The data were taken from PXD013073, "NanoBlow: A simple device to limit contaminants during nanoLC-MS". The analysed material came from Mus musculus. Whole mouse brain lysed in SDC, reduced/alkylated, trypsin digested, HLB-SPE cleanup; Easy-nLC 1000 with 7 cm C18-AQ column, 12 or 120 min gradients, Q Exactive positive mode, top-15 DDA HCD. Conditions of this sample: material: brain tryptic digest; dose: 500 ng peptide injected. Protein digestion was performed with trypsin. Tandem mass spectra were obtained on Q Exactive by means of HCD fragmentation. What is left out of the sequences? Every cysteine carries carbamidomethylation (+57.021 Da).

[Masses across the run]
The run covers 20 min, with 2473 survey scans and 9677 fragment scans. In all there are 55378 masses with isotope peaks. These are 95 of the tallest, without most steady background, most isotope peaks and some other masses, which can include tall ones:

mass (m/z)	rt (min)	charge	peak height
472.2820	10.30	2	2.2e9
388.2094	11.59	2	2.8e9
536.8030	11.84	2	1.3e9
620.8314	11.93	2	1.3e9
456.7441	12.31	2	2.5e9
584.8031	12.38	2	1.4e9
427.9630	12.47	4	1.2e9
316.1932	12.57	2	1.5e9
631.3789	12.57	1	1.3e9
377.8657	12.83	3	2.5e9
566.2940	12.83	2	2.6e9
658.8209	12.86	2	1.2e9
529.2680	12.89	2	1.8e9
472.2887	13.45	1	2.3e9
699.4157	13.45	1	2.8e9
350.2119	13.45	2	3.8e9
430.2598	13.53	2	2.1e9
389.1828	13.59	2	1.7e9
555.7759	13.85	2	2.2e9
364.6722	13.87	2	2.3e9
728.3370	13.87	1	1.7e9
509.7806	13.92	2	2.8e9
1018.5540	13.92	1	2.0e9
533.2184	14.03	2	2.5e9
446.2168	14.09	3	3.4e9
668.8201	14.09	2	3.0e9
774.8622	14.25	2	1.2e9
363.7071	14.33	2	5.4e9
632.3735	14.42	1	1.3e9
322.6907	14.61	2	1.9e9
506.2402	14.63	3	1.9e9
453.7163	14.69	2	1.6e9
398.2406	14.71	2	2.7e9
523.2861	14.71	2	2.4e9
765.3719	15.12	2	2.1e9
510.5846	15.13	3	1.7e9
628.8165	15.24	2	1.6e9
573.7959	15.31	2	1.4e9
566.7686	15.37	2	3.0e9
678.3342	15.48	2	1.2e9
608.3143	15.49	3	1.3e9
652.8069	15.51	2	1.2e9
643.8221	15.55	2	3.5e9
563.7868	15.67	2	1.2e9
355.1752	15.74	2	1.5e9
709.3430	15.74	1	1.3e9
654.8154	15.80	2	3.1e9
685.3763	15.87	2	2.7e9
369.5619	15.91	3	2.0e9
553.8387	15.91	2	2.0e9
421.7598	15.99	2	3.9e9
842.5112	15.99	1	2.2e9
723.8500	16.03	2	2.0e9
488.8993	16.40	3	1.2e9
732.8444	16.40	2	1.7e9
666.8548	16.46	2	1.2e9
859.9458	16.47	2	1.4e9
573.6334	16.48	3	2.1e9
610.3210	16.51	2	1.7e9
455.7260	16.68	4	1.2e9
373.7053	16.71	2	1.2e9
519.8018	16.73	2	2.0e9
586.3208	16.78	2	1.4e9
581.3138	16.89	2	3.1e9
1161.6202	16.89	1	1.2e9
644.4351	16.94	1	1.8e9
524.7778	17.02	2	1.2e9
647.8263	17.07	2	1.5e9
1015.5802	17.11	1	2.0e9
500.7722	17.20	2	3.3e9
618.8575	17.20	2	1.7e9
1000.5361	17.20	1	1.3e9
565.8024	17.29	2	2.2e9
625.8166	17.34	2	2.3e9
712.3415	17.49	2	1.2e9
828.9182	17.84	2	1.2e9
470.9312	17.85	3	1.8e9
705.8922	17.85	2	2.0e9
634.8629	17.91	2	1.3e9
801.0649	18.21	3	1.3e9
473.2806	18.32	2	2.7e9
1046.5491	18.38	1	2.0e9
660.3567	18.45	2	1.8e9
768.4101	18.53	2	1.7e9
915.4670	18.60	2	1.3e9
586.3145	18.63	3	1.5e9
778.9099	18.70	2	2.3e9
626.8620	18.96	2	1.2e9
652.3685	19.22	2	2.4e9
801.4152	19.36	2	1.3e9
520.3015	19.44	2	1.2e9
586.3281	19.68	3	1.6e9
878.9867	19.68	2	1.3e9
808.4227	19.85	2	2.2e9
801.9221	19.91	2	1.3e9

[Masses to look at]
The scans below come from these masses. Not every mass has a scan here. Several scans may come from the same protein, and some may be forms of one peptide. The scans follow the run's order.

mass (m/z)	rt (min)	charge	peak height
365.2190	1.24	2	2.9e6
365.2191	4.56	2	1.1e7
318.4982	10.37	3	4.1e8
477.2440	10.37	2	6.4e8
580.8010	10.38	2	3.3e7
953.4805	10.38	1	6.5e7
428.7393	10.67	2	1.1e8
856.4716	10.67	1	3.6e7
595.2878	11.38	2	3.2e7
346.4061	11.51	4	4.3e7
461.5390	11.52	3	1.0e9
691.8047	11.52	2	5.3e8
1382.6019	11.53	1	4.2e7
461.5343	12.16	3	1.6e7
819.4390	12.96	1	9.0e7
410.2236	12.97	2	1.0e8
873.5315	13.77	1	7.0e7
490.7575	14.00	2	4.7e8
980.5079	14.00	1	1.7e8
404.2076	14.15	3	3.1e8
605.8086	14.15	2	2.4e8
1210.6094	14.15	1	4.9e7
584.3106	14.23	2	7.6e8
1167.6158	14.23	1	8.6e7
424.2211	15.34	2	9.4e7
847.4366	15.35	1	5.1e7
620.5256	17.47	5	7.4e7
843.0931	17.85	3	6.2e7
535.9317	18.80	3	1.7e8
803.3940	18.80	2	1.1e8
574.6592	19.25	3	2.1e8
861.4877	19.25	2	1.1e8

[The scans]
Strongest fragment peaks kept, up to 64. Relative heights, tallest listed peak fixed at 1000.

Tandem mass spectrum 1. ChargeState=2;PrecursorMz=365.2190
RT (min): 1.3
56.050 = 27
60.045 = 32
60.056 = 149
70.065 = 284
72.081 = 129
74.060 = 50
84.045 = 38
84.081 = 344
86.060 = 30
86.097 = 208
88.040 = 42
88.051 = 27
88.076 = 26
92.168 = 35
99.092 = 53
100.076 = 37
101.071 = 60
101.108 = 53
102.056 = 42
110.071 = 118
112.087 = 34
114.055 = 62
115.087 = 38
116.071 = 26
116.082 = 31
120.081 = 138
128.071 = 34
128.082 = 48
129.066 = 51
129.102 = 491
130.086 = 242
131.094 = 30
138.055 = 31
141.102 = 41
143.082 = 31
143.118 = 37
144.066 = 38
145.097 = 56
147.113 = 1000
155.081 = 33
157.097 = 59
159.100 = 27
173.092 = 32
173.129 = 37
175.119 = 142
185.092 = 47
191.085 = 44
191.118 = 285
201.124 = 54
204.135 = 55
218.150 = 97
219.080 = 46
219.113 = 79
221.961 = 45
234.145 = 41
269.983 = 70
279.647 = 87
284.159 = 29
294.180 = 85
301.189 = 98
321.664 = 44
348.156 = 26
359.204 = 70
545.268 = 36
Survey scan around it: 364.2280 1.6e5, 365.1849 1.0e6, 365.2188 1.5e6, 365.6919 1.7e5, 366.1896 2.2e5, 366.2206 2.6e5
Candidate sequences: not identified

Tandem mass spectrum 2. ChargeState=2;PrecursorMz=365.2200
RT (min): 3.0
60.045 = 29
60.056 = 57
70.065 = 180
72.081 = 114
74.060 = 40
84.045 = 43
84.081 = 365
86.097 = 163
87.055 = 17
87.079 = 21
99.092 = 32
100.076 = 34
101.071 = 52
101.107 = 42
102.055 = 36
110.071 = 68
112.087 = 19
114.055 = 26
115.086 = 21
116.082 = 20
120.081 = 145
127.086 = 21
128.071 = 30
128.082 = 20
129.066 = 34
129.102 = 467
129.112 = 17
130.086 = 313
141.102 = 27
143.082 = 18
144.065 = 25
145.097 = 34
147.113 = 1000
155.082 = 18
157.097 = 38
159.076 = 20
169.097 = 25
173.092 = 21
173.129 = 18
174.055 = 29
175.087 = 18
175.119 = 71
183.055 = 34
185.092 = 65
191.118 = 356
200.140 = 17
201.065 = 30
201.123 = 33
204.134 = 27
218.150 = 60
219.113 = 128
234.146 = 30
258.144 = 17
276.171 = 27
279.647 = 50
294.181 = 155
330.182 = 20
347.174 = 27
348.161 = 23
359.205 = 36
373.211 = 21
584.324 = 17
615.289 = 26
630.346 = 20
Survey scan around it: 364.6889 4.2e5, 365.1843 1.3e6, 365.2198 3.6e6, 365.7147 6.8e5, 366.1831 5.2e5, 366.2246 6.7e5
Candidate sequences: no confident match

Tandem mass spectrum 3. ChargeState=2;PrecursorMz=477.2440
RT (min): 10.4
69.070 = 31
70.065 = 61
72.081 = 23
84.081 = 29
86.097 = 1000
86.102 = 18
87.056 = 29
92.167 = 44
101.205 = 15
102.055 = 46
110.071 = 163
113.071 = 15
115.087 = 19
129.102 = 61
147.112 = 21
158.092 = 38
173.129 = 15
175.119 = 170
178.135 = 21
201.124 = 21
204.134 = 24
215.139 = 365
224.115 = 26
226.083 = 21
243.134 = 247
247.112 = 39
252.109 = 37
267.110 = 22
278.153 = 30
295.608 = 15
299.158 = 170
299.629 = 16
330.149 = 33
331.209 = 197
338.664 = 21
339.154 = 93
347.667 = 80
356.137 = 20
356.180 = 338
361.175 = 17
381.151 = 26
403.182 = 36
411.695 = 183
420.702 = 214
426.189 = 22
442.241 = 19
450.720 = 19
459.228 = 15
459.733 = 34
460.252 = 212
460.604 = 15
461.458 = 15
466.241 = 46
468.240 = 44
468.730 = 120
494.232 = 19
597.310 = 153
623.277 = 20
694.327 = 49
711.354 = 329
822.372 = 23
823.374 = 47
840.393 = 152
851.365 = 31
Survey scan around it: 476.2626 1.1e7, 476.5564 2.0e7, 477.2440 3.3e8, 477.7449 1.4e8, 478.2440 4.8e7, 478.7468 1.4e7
Candidate sequences:
* IENHEGVR [firm]
Source protein: Pyruvate kinase PKM (Pkm, P52480)
Peak annotations: immonium V (72.081) | immonium L/I (86.097) | immonium N (87.056) | immonium E (102.055) | immonium H (110.071) | y1-17 (158.092) | y1 (175.119) | a2 (215.139) | int. NH-28 (224.115) | b2 (243.134) | int. NH (252.109) | int. HE (267.110) | y5^2 (299.158) | y3 (331.209) | y6-17^2 (347.667) | y6^2 (356.180) | int. ENH (381.151) | y7-18^2 (411.695) | y7^2 (420.702) | y4-18 (442.241) | y4 (460.252) | a4 (466.241) | precursor-18^2 (468.240) | precursor-17^2 (468.730) | b4 (494.232) | y5 (597.310) | b5 (623.277) | y6-17 (694.327) | y6 (711.354) | y7-17 (823.374) | y7 (840.393)

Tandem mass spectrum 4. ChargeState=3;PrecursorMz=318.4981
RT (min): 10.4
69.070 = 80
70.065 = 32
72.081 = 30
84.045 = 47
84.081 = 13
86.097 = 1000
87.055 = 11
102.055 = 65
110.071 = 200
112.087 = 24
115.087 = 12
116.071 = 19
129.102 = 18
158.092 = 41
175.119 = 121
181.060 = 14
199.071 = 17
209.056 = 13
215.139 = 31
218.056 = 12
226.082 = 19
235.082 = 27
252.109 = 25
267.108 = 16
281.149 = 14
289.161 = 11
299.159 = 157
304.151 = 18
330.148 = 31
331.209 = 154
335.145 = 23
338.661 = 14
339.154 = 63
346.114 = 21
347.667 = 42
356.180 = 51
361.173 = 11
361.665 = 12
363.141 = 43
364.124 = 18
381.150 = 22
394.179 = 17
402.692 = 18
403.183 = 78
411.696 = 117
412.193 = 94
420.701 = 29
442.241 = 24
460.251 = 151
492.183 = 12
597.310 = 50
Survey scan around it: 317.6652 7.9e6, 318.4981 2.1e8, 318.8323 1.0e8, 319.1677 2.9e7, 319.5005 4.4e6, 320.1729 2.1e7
The same neutral mass as scan 3, at another charge and at about the same time. Shared peaks include scan 3's y1, y3, y4, y5, y5^2, y6^2 and y7^2.
Candidate sequences:
* IENHEGVR [firm]
Source protein: Pyruvate kinase PKM (Pkm, P52480)
Peak annotations: immonium V (72.081) | immonium E-18 (84.045) | immonium L/I (86.097) | immonium N (87.055) | immonium E (102.055) | immonium H (110.071) | immonium R-17 (112.087) | y1-17 (158.092) | y1 (175.119) | a2 (215.139) | int. NH (252.109) | int. HE (267.108) | y5^2 (299.159) | y3 (331.209) | y6-17^2 (347.667) | y6^2 (356.180) | int. ENH-18 (363.141) | int. ENH (381.150) | y7-18^2 (411.696) | y7-17^2 (412.193) | y7^2 (420.701) | y4-18 (442.241) | y4 (460.251) | y5 (597.310)

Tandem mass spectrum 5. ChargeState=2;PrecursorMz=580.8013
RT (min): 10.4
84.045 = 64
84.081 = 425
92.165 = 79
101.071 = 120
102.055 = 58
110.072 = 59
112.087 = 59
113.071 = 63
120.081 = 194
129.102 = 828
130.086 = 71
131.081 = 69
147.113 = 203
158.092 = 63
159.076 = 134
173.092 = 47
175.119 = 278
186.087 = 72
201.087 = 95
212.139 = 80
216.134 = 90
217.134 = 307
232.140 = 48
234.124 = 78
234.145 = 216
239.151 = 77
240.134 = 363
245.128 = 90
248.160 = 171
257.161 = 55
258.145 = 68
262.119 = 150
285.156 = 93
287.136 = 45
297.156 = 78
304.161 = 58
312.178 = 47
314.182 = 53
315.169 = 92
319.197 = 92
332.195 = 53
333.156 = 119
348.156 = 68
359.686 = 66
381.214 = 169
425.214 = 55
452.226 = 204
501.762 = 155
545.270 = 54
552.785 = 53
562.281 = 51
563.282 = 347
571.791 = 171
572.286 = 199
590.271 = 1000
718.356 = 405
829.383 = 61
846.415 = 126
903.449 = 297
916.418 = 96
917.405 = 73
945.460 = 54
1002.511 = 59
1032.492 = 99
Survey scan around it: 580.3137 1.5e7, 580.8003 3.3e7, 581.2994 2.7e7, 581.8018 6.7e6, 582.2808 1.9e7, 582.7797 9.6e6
Candidate sequences:
* GTVGQKPTCGR [good]
Source protein: Protein phosphatase 1 regulatory subunit 1B (Ppp1r1b, Q60829)
Peak annotations: immonium Q-17 (84.045) | immonium K-17 (84.081) | immonium Q (101.071) | immonium R-17 (112.087) | a2 (131.081) | y1-17 (158.092) | b2 (159.076) | y1 (175.119) | int. GQ (186.087) | y2 (232.140) | b3-18 (240.134) | int. QK (257.161) | b3 (258.145) | int. VGQ (285.156) | b4-18 (297.156) | int. GQK (314.182) | b4 (315.169) | y6^2 (359.686) | b5-18 (425.214) | y8^2 (452.226) | y9^2 (501.762) | precursor-18^2 (571.791) | precursor-17^2 (572.286) | y5 (590.271) | y6 (718.356) | y7 (846.415) | y8 (903.449) | y9 (1002.511)

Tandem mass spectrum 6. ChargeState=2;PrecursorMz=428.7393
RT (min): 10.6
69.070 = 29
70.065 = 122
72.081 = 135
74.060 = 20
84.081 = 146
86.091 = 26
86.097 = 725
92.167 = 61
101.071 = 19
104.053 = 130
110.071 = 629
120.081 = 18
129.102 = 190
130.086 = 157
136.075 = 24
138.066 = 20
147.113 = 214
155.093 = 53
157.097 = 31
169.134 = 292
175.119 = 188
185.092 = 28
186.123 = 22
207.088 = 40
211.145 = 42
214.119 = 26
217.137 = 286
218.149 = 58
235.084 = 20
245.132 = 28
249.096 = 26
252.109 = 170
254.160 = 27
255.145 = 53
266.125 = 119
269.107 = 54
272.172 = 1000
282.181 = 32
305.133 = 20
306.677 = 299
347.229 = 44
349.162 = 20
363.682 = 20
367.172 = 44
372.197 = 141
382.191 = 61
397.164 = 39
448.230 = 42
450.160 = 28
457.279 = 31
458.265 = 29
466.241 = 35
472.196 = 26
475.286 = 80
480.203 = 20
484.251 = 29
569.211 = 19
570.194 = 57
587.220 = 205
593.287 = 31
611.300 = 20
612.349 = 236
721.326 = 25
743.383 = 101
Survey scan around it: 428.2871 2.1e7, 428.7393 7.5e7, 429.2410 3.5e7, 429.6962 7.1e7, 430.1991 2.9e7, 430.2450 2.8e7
Candidate sequences:
* IMHQTVK [firm]
Source protein: Hexokinase-1 (Hk1, P17710)
Peak annotations: immonium V (72.081) | immonium T (74.060) | immonium K-17 (84.081) | immonium L/I (86.097) | immonium Q (101.071) | immonium M (104.053) | immonium H (110.071) | y1-18 (129.102) | y1-17 (130.086) | y1 (147.113) | a2 (217.137) | b2 (245.132) | int. HQ (266.125) | int. MH (269.107) | y5^2 (306.677) | y3 (347.229) | int. HQT-18 (349.162) | y6-17^2 (363.682) | int. HQT (367.172) | y6^2 (372.197) | b3 (382.191) | int. MHQ (397.164) | y4-18 (457.279) | y4-17 (458.265) | int. HQTV (466.241) | y4 (475.286) | b5-18 (593.287) | b5 (611.300) | y5 (612.349) | y6 (743.383)

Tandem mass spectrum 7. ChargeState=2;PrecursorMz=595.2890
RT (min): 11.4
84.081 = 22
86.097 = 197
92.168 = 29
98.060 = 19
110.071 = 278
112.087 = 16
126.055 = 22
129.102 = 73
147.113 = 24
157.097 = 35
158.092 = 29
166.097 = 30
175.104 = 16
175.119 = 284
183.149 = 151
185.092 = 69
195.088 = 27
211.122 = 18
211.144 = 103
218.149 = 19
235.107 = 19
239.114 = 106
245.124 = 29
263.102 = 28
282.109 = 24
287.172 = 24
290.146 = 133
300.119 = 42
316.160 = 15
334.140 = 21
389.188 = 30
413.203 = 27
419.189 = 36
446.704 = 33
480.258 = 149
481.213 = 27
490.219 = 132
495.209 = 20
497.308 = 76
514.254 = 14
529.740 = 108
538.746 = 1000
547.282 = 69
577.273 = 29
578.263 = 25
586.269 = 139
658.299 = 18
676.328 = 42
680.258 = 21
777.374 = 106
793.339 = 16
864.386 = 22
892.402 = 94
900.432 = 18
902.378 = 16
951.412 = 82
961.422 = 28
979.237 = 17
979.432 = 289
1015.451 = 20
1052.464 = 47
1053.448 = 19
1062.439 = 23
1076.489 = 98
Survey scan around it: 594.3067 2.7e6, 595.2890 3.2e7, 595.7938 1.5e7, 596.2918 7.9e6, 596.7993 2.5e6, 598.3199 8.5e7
Candidate sequences:
* LPSDTEKEDR [firm]
Source protein: Reticulon-4 (Rtn4, Q99P72)
Peak annotations: immonium K-17 (84.081) | immonium L/I (86.097) | immonium R-17 (112.087) | int. PS-28 (157.097) | y1-17 (158.092) | y1 (175.119) | a2 (183.149) | int. PS (185.092) | b2 (211.144) | int. PSD-18 (282.109) | y2 (290.146) | int. PSD (300.119) | y6^2 (389.188) | b4 (413.203) | y3 (419.189) | y7^2 (446.704) | y8-18^2 (481.213) | y8^2 (490.219) | b5 (514.254) | y9-18^2 (529.740) | y9^2 (538.746) | y4 (547.282) | y5 (676.328) | y6 (777.374) | y7 (892.402) | b8 (900.432) | y8-18 (961.422) | y8 (979.432) | b9 (1015.451) | y9 (1076.489)

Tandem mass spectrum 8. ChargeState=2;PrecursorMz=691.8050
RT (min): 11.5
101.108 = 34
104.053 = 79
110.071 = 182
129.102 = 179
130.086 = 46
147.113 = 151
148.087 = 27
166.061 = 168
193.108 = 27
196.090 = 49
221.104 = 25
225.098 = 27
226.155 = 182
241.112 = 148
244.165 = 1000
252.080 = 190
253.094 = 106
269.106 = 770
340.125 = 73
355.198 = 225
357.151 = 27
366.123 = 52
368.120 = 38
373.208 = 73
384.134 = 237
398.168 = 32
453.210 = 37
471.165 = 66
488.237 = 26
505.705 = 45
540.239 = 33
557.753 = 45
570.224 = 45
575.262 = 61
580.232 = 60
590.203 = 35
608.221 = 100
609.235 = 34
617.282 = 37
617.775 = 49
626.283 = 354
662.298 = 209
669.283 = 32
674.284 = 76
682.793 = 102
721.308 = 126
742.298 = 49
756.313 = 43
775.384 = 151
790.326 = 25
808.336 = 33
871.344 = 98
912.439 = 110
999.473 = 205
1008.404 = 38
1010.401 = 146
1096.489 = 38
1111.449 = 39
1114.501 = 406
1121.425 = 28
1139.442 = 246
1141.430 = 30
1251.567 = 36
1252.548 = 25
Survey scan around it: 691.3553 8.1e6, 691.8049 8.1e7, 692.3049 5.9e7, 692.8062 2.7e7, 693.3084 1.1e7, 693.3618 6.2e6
Candidate sequences:
* MHDSHLSSDEPK [firm]
Source protein: Excitatory amino acid transporter 2 (Slc1a2, P43006)
Peak annotations: immonium K (101.108) | immonium M (104.053) | immonium H (110.071) | y1-18 (129.102) | y1-17 (130.086) | y1 (147.113) | int. SH (225.098) | y2-18 (226.155) | a2 (241.112) | y2 (244.165) | int. HD (253.094) | b2 (269.106) | int. HDS (340.125) | y3-18 (355.198) | b3-18 (366.123) | y3 (373.208) | b3 (384.134) | int. DSHL (453.210) | b4 (471.165) | y4 (488.237) | b9^2 (505.705) | y10^2 (557.753) | b10^2 (570.224) | y5 (575.262) | a5 (580.232) | b5 (608.221) | y11-18^2 (617.282) | y11-17^2 (617.775) | y11^2 (626.283) | y6 (662.298) | precursor-18^2 (682.793) | b6 (721.308) | y7 (775.384) | b7-18 (790.326) | b7 (808.336) | y8 (912.439) | y9 (999.473) | b9 (1010.401) | y10-18 (1096.489) | a10 (1111.449) | y10 (1114.501) | b10-18 (1121.425) | b10 (1139.442) | y11 (1251.567)

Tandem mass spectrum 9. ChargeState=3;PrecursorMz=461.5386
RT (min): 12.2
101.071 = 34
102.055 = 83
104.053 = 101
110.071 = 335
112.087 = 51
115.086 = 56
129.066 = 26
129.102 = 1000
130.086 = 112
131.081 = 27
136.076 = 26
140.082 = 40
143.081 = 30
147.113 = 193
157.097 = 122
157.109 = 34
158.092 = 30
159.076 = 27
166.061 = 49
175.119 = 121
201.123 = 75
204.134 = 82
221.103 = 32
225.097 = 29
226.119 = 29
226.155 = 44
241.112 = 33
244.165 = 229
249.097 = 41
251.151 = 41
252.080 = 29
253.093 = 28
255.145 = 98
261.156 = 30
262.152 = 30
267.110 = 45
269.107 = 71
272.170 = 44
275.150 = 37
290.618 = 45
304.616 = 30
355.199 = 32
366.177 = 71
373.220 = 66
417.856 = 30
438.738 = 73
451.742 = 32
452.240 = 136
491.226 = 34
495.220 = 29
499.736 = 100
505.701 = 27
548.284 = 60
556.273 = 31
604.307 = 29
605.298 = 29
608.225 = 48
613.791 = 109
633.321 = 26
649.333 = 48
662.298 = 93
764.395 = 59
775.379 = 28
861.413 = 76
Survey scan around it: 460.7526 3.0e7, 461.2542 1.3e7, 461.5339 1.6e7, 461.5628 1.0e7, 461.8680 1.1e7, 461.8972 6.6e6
Same neutral mass as scan 8, at another charge. The peaks in common include that scan's b2, b5, b9^2, y1, y2, y6 and y7.
Candidate sequences:
* MHDSHLSSDEPK [firm]
Source protein: Excitatory amino acid transporter 2 (Slc1a2, P43006)
Peak annotations: immonium E (102.055) | immonium M (104.053) | immonium H (110.071) | y1-18 (129.102) | y1-17 (130.086) | y1 (147.113) | y2-18 (226.155) | a2 (241.112) | y2 (244.165) | b2 (269.107) | b5^2 (304.616) | y3-18 (355.199) | y11^3 (417.856) | b9^2 (505.701) | b5 (608.225) | y6 (662.298) | y7 (775.379)
Probable second peptide in the scan: RYVETPR [z=2] - y1 (175.119) | y2 (272.170) | y3 (373.220) | b4 (548.284) | b5 (649.333) | y6 (764.395)

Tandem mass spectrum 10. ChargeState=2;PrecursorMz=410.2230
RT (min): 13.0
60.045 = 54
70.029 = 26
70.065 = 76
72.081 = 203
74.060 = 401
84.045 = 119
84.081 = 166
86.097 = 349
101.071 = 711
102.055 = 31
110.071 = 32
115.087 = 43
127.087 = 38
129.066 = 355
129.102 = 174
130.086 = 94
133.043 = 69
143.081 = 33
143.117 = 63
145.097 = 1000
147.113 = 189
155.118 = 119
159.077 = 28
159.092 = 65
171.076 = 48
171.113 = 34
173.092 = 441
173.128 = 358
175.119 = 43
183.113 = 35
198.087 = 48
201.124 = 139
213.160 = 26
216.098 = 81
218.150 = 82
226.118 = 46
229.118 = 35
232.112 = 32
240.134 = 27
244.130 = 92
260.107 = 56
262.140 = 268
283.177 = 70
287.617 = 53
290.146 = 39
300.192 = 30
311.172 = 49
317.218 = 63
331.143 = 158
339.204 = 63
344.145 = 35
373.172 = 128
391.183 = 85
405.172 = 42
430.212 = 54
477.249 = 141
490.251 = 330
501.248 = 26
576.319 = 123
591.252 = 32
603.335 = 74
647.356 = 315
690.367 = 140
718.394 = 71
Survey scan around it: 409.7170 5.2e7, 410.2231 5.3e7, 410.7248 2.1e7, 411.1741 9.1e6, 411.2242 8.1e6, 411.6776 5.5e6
Candidate sequences:
* TAAVCVAK [firm]
Source protein: AP-2 complex subunit beta (Ap2b1, Q9DBG3) (or a close relative)
Peak annotations: immonium V (72.081) | a1 (74.060) | immonium K-17 (84.081) | int. AA-28 (115.087) | y1-18 (129.102) | y1-17 (130.086) | immonium C(cam) (133.043) | int. AA (143.081) | int. AV-28 (143.117) | a2 (145.097) | y1 (147.113) | int. AV (171.113) | b2 (173.092) | y2-17 (201.124) | y2 (218.150) | b3-18 (226.118) | int. VC-28 (232.112) | b3 (244.130) | int. VC (260.107) | y3-17 (300.192) | y3 (317.218) | int. AVC (331.143) | int. AVCV (430.212) | y4 (477.249) | y5 (576.319) | y6 (647.356) | y7 (718.394)

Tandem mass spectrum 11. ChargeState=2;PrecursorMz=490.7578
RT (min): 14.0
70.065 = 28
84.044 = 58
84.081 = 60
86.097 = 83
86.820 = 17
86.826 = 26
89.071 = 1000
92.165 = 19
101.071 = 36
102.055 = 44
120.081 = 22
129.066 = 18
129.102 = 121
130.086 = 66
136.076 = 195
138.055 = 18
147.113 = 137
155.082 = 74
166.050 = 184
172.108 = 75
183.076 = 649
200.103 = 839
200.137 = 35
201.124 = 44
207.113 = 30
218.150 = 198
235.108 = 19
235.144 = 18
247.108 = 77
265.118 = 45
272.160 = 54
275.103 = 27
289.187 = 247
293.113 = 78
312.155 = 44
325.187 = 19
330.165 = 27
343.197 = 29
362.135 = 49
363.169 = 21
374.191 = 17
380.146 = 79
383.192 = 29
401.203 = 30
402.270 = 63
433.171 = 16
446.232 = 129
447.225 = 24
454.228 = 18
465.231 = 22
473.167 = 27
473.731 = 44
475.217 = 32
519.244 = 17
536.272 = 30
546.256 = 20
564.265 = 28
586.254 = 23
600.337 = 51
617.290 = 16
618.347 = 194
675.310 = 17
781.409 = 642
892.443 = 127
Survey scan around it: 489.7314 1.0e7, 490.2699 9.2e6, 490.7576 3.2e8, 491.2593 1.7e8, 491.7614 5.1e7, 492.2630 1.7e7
Candidate sequences:
* AQYESLAAK [firm]
Source protein: Alpha-internexin (Ina, P46660)
Peak annotations: immonium E-18 (84.044) | immonium K-17 (84.081) | immonium L/I (86.097) | immonium Q (101.071) | immonium E (102.055) | y1-18 (129.102) | y1-17 (130.086) | immonium Y (136.076) | y1 (147.113) | a2 (172.108) | b2-17 (183.076) | b2 (200.103) | y2-18 (200.137) | y2-17 (201.124) | y2 (218.150) | int. YE-28 (265.118) | y3-17 (272.160) | int. YE-18 (275.103) | y3 (289.187) | int. YE (293.113) | int. ESL-18 (312.155) | int. ESL (330.165) | int. SLAA (343.197) | int. YES-18 (362.135) | b3 (363.169) | int. YES (380.146) | int. ESLA (401.203) | y4 (402.270) | y8-18^2 (446.232) | y6-18 (600.337) | y6 (618.347) | y7 (781.409) | y8-17 (892.443)

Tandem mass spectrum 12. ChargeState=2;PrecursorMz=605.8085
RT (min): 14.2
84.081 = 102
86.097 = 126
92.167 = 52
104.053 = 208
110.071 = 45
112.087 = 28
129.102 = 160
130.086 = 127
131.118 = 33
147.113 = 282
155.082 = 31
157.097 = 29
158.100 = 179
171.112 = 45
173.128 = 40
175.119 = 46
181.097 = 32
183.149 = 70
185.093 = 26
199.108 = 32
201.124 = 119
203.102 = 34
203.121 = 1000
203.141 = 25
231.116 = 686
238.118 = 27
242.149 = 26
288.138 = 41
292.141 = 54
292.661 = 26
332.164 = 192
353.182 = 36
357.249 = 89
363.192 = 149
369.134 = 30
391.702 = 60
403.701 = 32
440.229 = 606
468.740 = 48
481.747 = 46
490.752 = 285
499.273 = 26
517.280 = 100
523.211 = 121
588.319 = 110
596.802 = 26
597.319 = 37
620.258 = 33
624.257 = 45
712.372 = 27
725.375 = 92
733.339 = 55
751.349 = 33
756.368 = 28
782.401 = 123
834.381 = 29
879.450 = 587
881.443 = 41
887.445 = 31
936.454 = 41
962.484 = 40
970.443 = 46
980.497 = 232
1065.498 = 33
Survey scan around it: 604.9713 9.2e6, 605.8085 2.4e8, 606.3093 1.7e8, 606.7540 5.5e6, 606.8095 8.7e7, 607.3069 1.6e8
Candidate sequences:
* MVTPGHACPIK [firm]
Source protein: Fructose-bisphosphate aldolase C (Aldoc, P05063)
Peak annotations: immonium K-17 (84.081) | immonium L/I (86.097) | immonium M (104.053) | immonium H (110.071) | y1-18 (129.102) | y1-17 (130.086) | y1 (147.113) | int. PG (155.082) | int. TP-28 (171.112) | int. VT-28 (173.128) | int. TP-18 (181.097) | int. TP (199.108) | int. VT (201.124) | a2 (203.121) | b2 (231.116) | int. PGH (292.141) | b3 (332.164) | y3 (357.249) | y6^2 (363.192) | int. HAC (369.134) | y7^2 (391.702) | y8^2 (440.229) | y9-18^2 (481.747) | y9^2 (490.752) | y4-18 (499.273) | y4 (517.280) | int. PGHAC (523.211) | y5 (588.319) | precursor-18^2 (596.802) | int. PGHACP (620.258) | y6 (725.375) | y7 (782.401) | y8 (879.450) | y9-18 (962.484) | y9 (980.497)

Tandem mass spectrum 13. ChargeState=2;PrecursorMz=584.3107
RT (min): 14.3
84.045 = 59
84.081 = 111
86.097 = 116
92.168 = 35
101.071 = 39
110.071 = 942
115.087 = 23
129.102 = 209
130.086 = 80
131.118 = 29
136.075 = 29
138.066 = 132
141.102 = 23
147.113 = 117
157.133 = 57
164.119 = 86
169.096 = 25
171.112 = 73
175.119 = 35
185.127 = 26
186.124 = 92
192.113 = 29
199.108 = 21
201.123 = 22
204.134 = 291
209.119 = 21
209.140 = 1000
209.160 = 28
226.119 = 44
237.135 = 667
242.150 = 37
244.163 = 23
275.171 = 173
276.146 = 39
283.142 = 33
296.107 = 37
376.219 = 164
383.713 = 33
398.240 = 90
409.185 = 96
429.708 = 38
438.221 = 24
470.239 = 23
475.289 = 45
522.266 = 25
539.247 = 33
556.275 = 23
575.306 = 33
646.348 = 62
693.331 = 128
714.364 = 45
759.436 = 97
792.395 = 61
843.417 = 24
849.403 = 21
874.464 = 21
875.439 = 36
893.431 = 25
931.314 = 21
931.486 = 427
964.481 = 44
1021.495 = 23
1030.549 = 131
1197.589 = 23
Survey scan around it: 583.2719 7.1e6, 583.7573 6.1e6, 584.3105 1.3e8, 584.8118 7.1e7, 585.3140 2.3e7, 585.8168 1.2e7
Candidate sequences:
* HVGDLGNVTAGK [firm]
Source protein: Superoxide dismutase [Cu-Zn] (Sod1, P08228)
Peak annotations: immonium K-17 (84.081) | immonium L/I (86.097) | immonium H (110.071) | y1-18 (129.102) | y1-17 (130.086) | y1 (147.113) | int. LG (171.112) | y2-18 (186.124) | int. VT (201.123) | y2 (204.134) | a2 (209.140) | b2 (237.135) | y3 (275.171) | b3-18 (276.146) | y4 (376.219) | b4 (409.185) | b9-18^2 (438.221) | y5 (475.289) | b5 (522.266) | precursor-18^2 (575.306) | y7 (646.348) | b7 (693.331) | y8 (759.436) | b8 (792.395) | y9 (874.464) | b9-18 (875.439) | y10 (931.486) | b10 (964.481) | b11 (1021.495) | y11 (1030.549)

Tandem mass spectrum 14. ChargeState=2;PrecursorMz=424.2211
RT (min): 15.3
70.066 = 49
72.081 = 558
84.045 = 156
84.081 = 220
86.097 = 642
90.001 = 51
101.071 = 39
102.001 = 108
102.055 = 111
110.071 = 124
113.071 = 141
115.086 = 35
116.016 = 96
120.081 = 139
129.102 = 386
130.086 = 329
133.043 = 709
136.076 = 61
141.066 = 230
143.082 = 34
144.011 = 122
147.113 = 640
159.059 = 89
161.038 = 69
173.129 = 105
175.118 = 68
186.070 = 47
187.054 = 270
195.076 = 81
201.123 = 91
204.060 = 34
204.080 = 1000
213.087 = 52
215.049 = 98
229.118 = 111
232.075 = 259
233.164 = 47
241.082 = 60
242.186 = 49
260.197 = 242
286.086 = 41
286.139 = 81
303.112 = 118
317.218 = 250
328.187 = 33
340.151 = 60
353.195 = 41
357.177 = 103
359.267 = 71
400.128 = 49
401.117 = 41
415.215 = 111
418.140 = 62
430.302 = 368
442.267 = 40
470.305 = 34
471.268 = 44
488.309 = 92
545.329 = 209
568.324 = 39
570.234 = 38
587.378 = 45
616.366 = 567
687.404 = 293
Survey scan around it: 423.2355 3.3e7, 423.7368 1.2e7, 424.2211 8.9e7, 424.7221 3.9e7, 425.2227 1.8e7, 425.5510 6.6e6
Candidate sequences:
* CAADLGLK [firm]
Source protein: Adenosine 5'-monophosphoramidase HINT1 (Hint1, P70349)
Peak annotations: immonium K-17 (84.081) | immonium L/I (86.097) | int. AA-28 (115.086) | y1-18 (129.102) | y1-17 (130.086) | a1 (133.043) | int. AA (143.082) | y1 (147.113) | int. DL-28 (201.123) | a2 (204.080) | int. DL (229.118) | b2 (232.075) | y2-18 (242.186) | y2 (260.197) | int. DLG (286.139) | b3 (303.112) | y3 (317.218) | int. ADLG (357.177) | b4-18 (400.128) | precursor-18^2 (415.215) | b4 (418.140) | y4 (430.302) | y5 (545.329) | b6-18 (570.234) | y6 (616.366) | y7 (687.404)

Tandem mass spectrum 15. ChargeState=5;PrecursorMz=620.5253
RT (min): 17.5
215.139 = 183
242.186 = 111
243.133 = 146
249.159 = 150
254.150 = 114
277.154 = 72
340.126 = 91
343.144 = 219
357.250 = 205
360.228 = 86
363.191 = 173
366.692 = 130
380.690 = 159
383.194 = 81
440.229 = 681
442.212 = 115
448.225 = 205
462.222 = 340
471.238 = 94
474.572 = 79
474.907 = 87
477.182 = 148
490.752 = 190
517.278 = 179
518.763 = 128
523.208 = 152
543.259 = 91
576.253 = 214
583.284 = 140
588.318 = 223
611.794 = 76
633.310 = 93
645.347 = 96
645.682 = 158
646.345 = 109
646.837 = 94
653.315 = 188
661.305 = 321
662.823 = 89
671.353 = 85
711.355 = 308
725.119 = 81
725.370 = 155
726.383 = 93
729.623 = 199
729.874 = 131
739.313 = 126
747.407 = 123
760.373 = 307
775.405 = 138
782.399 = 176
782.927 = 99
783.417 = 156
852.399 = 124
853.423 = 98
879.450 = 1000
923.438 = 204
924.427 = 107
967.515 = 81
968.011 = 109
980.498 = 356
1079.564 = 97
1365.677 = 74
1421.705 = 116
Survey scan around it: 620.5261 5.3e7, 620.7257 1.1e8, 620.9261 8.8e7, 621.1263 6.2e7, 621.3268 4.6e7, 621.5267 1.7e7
Against scan 12, this peptide measures about 1887.99 Da heavier. Recurring here: that scan's y5, y6, y6^2, y7, y8, y8^2, y9 and y9^2.
Candidate sequences:
* ALSDHHVYLEGTLLKPNMVTPGHACPIK [firm]
Source protein: Fructose-bisphosphate aldolase C (Aldoc, P05063)
Peak annotations: int. TL (215.139) | y2-18 (242.186) | int. LE (243.133) | int. YL-28 (249.159) | b3-18 (254.150) | int. YL (277.154) | int. SDH (340.126) | int. PNM (343.144) | y3 (357.250) | y6^2 (363.191) | b7^2 (380.690) | y8^2 (440.229) | int. PNMV (442.212) | b8^2 (462.222) | int. KPNM (471.238) | y13^3 (474.572) | y13^3 iso1 (474.907) | int. SDHH (477.182) | y9^2 (490.752) | y4 (517.278) | b9^2 (518.763) | int. PGHAC (523.208) | int. PNMVT (543.259) | b10^2 (583.284) | y5 (588.318) | b11^2 (611.794) | a6 (633.310) | y18^3 (645.347) | y18^3 iso1 (645.682) | b12-18^2 (653.315) | b6 (661.305) | y12^2 (662.823) | y13^2 (711.355) | y6 (725.370) | b7 (760.373) | b14^2 (775.405) | y7 (782.399) | y8 (879.450) | b8 (923.438) | y18^2 (967.515) | y18^2 iso1 (968.011) | y9 (980.498) | y10 (1079.564) | y13 (1421.705)

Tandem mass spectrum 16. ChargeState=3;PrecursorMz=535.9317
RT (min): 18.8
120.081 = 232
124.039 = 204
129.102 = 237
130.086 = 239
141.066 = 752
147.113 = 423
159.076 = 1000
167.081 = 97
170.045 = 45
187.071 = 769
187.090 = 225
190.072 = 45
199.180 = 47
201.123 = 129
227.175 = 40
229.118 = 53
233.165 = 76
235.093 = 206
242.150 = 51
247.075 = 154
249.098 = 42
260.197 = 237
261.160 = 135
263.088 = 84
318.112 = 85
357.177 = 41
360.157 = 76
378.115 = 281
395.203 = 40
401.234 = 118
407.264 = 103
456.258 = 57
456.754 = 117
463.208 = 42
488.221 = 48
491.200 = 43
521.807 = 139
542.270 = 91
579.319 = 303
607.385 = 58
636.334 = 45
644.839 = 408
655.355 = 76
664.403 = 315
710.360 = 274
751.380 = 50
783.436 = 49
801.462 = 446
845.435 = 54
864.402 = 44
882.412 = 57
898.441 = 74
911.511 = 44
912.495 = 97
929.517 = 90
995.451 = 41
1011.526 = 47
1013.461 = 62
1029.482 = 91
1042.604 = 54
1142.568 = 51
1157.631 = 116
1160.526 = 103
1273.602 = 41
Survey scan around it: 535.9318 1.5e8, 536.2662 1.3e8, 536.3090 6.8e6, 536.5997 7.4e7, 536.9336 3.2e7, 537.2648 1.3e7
Candidate sequences:
* GEMMDLQHGSLFLK [firm]
Source protein: L-lactate dehydrogenase A chain (Ldha, P06151)
Peak annotations: immonium F (120.081) | y1-18 (129.102) | y1-17 (130.086) | y1 (147.113) | a2 (159.076) | b2 (187.071) | int. SL (201.123) | int. DL (229.118) | int. LF-28 (233.165) | int. MM-28 (235.093) | int. LQ (242.150) | int. MD (247.075) | y2 (260.197) | int. LF (261.160) | int. MM (263.088) | b3 (318.112) | int. DLQ (357.177) | int. MDL (360.157) | int. MMD (378.115) | int. HGSL (395.203) | y7^2 (401.234) | y3 (407.264) | y8-18^2 (456.258) | y8-17^2 (456.754) | b9-18^2 (491.200) | y9^2 (521.807) | y10^2 (579.319) | y5 (607.385) | y11^2 (644.839) | y6 (664.403) | y12^2 (710.360) | y7 (801.462) | y8-18 (911.511) | y8-17 (912.495) | y8 (929.517) | y9 (1042.604) | y10 (1157.631)

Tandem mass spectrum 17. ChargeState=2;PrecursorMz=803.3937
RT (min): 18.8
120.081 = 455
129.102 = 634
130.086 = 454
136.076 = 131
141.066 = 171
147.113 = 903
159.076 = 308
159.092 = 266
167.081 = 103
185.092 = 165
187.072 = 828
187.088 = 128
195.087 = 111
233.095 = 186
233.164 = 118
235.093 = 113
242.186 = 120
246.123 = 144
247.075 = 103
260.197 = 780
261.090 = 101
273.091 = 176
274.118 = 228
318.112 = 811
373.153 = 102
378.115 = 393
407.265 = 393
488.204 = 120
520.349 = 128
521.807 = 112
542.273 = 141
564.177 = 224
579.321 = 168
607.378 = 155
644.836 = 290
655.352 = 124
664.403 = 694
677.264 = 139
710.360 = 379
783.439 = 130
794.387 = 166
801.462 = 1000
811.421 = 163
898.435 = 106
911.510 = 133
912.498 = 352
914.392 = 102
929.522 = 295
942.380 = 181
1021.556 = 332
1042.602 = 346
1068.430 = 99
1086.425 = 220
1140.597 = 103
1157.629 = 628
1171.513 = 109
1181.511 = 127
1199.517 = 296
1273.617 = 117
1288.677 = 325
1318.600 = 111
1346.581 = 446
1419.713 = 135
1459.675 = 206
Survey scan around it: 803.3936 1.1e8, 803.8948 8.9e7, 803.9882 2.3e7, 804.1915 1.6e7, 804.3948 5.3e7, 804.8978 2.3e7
The same neutral mass as scan 16, at another charge and at about the same time. Recurring here: scan 16's y7, y8, y9, y9^2, y10, y10^2, y11^2 and y12^2.
Candidate sequences:
* GEMMDLQHGSLFLK [firm]
Source protein: L-lactate dehydrogenase A chain (Ldha, P06151)
Peak annotations: immonium F (120.081) | y1-18 (129.102) | y1-17 (130.086) | y1 (147.113) | a2 (159.076) | b2 (187.072) | int. HG (195.087) | int. EM-28 (233.095) | y2-18 (242.186) | int. MD (247.075) | y2 (260.197) | int. EM (261.090) | b3 (318.112) | int. MMD (378.115) | y3 (407.265) | y4 (520.349) | y9^2 (521.807) | b5 (564.177) | y10^2 (579.321) | y5 (607.378) | y11^2 (644.836) | y6 (664.403) | b6 (677.264) | y12^2 (710.360) | precursor-18^2 (794.387) | y7 (801.462) | y8-18 (911.510) | y8-17 (912.498) | a8 (914.392) | y8 (929.522) | b8 (942.380) | y9 (1042.602) | b10-18 (1068.430) | b10 (1086.425) | y10-17 (1140.597) | y10 (1157.629) | b11-18 (1181.511) | b11 (1199.517) | y11 (1288.677) | a12 (1318.600) | b12 (1346.581) | y12 (1419.713) | b13 (1459.675)

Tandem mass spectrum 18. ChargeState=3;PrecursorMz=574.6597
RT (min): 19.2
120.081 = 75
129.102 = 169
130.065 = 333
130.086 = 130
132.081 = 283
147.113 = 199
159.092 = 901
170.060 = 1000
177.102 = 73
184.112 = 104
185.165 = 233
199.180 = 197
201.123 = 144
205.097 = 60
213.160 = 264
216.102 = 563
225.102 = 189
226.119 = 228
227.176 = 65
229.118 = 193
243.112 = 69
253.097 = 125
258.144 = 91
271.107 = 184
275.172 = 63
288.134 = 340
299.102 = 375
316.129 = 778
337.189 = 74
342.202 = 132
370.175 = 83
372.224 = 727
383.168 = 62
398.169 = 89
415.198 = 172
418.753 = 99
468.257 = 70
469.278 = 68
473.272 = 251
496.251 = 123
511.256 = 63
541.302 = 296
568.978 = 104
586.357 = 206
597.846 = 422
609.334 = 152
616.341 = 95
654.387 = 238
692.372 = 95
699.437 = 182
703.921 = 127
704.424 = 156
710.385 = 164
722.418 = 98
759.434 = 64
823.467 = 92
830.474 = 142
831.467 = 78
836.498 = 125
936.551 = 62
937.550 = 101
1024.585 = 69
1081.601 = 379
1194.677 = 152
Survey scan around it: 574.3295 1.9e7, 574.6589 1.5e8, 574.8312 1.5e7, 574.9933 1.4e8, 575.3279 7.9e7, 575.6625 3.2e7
Candidate sequences:
* WEVLIGSTHILTPQK [firm]
Source protein: Syntaxin-binding protein 1 (Stxbp1, O08599)
Peak annotations: y1-18 (129.102) | y1-17 (130.086) | y1 (147.113) | immonium W (159.092) | int. VL-28 (185.165) | int. LI-28 (199.180) | int. EV-28 (201.123) | int. VL (213.160) | int. PQ (226.119) | int. LI (227.176) | int. EV (229.118) | y2-17 (258.144) | y2 (275.172) | a2 (288.134) | b2 (316.129) | int. EVL (342.202) | y3 (372.224) | int. GSTH (383.168) | b3 (415.198) | y7^2 (418.753) | y8^2 (469.278) | y4 (473.272) | y10^2 (541.302) | precursor-17^3 (568.978) | y5 (586.357) | y11^2 (597.846) | b11-18^2 (616.341) | y12^2 (654.387) | y6 (699.437) | y13^2 (703.921) | y13^2 iso1 (704.424) | y14-18^2 (759.434) | y7 (836.498) | y8 (937.550) | y9 (1024.585) | y10 (1081.601) | y11 (1194.677)

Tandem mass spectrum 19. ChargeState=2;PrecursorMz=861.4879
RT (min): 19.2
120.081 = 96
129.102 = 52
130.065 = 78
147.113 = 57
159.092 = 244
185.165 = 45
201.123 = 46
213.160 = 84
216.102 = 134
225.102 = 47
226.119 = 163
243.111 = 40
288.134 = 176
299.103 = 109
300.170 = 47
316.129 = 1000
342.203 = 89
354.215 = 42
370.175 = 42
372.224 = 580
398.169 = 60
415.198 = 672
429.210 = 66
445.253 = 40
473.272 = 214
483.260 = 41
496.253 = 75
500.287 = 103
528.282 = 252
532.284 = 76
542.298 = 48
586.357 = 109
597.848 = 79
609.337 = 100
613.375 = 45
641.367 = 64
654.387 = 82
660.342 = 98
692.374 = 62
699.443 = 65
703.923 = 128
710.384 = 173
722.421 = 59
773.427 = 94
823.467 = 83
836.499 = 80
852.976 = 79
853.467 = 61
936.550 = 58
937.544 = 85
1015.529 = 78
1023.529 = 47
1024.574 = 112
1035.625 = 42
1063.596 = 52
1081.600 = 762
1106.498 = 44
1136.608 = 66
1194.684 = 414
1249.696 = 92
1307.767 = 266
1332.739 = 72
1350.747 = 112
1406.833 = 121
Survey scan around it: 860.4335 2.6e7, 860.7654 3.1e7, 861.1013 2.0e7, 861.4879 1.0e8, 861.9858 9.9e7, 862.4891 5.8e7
The same neutral mass as scan 18, at another charge and at about the same time. Recurring here: scan 18's y7, y8, y9, y10, y11, y11^2, y12^2 and y13^2.
Candidate sequences:
* WEVLIGSTHILTPQK [firm]
Source protein: Syntaxin-binding protein 1 (Stxbp1, O08599)
Peak annotations: y1-18 (129.102) | y1 (147.113) | immonium W (159.092) | int. VL-28 (185.165) | int. VL (213.160) | int. PQ (226.119) | a2 (288.134) | b2 (316.129) | int. EVL (342.203) | y3-18 (354.215) | y3 (372.224) | b3 (415.198) | y4 (473.272) | a4 (500.287) | b4 (528.282) | y5 (586.357) | y11^2 (597.848) | a5 (613.375) | b5 (641.367) | y12^2 (654.387) | y6 (699.443) | y13^2 (703.923) | y7 (836.499) | precursor-17^2 (852.976) | y8 (937.544) | b9 (1023.529) | y9 (1024.574) | y10-18 (1063.596) | y10 (1081.600) | b10 (1136.608) | y11 (1194.684) | b11 (1249.696) | y12 (1307.767) | b12-18 (1332.739) | b12 (1350.747) | y13 (1406.833)

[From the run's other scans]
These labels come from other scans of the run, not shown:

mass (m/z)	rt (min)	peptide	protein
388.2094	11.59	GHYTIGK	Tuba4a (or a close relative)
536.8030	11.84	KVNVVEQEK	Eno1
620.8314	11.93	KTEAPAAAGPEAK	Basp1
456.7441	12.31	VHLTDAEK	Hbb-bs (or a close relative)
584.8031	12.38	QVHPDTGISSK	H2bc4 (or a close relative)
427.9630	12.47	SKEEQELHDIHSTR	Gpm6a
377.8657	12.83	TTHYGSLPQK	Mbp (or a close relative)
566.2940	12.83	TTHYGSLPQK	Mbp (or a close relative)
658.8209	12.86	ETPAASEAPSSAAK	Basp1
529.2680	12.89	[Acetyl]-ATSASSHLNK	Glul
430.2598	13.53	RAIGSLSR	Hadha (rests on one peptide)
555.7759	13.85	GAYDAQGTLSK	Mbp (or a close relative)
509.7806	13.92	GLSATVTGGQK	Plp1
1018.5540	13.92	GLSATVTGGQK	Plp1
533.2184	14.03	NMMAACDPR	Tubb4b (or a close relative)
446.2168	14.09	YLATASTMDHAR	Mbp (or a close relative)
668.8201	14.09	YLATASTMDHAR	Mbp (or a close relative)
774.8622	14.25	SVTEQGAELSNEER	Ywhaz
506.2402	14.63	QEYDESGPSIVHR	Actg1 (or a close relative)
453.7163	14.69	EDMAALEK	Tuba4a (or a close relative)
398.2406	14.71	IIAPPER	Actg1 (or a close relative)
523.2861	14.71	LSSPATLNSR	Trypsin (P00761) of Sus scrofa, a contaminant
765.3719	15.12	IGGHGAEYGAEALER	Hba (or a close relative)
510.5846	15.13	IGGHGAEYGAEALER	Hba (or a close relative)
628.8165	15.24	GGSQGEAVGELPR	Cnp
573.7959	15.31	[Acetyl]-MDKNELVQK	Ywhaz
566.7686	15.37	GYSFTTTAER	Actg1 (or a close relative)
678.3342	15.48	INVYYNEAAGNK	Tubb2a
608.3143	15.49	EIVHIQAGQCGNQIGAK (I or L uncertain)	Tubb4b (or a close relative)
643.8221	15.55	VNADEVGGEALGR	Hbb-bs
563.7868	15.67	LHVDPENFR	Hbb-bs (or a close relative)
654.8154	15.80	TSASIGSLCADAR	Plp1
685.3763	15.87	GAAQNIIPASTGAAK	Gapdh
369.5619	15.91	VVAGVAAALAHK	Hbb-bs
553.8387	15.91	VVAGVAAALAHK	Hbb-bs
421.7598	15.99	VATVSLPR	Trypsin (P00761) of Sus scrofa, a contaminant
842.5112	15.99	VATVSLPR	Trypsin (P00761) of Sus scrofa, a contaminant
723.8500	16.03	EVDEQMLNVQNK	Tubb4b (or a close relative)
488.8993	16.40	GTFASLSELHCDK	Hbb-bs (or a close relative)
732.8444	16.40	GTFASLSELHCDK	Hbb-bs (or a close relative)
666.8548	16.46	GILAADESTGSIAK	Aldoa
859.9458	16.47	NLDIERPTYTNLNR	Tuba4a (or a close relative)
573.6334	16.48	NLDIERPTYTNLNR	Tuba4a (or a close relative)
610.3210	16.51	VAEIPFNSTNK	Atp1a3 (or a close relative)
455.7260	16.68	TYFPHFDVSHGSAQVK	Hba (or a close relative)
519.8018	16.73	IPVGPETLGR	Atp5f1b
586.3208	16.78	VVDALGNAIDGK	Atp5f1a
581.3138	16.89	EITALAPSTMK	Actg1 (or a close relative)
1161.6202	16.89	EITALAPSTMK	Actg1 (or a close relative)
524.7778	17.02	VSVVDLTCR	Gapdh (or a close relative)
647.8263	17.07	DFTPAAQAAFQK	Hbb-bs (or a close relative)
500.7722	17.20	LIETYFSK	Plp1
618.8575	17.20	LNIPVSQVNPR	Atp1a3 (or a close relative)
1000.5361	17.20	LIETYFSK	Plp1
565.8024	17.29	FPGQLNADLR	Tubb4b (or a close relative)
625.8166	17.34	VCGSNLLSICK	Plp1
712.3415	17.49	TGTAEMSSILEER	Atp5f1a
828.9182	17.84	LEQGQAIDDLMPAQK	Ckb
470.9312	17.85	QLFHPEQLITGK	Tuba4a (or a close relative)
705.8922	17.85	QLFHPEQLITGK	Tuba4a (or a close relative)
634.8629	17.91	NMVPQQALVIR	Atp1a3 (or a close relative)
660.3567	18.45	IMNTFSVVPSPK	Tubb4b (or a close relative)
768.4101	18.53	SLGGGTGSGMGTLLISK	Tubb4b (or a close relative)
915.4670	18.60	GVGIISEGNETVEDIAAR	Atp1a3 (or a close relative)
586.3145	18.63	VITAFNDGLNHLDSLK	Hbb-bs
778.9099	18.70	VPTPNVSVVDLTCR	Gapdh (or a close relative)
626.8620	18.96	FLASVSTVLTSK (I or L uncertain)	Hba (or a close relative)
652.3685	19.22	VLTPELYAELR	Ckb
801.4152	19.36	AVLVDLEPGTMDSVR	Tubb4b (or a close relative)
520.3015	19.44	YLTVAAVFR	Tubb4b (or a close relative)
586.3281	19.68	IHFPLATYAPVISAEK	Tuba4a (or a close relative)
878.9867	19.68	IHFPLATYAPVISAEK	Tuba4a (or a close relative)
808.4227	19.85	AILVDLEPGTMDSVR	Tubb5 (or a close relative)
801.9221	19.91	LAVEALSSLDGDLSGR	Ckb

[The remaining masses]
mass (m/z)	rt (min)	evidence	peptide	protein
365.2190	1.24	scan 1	unknown	-
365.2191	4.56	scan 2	unknown	-
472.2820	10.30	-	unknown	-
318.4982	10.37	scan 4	IENHEGVR	Pkm
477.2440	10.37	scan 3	IENHEGVR	Pkm
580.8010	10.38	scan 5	GTVGQKPTCGR	Ppp1r1b
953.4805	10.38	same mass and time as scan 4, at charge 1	IENHEGVR	Pkm
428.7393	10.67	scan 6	IMHQTVK	Hk1
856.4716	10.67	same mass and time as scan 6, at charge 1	IMHQTVK	Hk1
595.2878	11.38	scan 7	LPSDTEKEDR	Rtn4
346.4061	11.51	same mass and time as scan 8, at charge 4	MHDSHLSSDEPK	Slc1a2
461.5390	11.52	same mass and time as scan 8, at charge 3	MHDSHLSSDEPK	Slc1a2
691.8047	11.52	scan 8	MHDSHLSSDEPK	Slc1a2
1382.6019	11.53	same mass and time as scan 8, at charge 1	MHDSHLSSDEPK	Slc1a2
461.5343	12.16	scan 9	MHDSHLSSDEPK	Slc1a2
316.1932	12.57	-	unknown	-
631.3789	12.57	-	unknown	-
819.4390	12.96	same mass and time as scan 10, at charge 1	TAAVCVAK	Ap2b1 (or a close relative)
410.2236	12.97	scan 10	TAAVCVAK	Ap2b1 (or a close relative)
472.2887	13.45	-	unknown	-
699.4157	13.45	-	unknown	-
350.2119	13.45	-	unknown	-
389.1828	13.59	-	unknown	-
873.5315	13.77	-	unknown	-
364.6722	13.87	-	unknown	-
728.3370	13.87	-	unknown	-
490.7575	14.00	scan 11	AQYESLAAK	Ina
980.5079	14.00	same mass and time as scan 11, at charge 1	AQYESLAAK	Ina
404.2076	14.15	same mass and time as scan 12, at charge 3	MVTPGHACPIK	Aldoc
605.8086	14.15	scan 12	MVTPGHACPIK	Aldoc
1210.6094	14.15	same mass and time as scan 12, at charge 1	MVTPGHACPIK	Aldoc
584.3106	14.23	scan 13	HVGDLGNVTAGK	Sod1
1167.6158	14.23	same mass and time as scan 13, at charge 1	HVGDLGNVTAGK	Sod1
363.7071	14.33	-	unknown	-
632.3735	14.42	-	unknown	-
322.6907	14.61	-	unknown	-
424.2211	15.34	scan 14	CAADLGLK	Hint1
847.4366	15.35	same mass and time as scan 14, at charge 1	CAADLGLK	Hint1
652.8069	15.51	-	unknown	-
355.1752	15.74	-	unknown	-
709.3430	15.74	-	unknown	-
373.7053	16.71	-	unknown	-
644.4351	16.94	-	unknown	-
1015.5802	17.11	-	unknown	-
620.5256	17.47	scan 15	ALSDHHVYLEGTLLKPNMVTPGHACPIK	Aldoc
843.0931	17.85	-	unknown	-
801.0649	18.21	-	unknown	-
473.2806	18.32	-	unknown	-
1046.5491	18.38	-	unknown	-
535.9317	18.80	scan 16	GEMMDLQHGSLFLK	Ldha
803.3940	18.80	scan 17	GEMMDLQHGSLFLK	Ldha
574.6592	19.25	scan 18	WEVLIGSTHILTPQK	Stxbp1
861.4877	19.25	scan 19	WEVLIGSTHILTPQK	Stxbp1

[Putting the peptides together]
- Scans 12 and 15: 2 peptides of Fructose-bisphosphate aldolase C (Aldoc, P05063). These scans cover residues 216-243 of its 363 residues.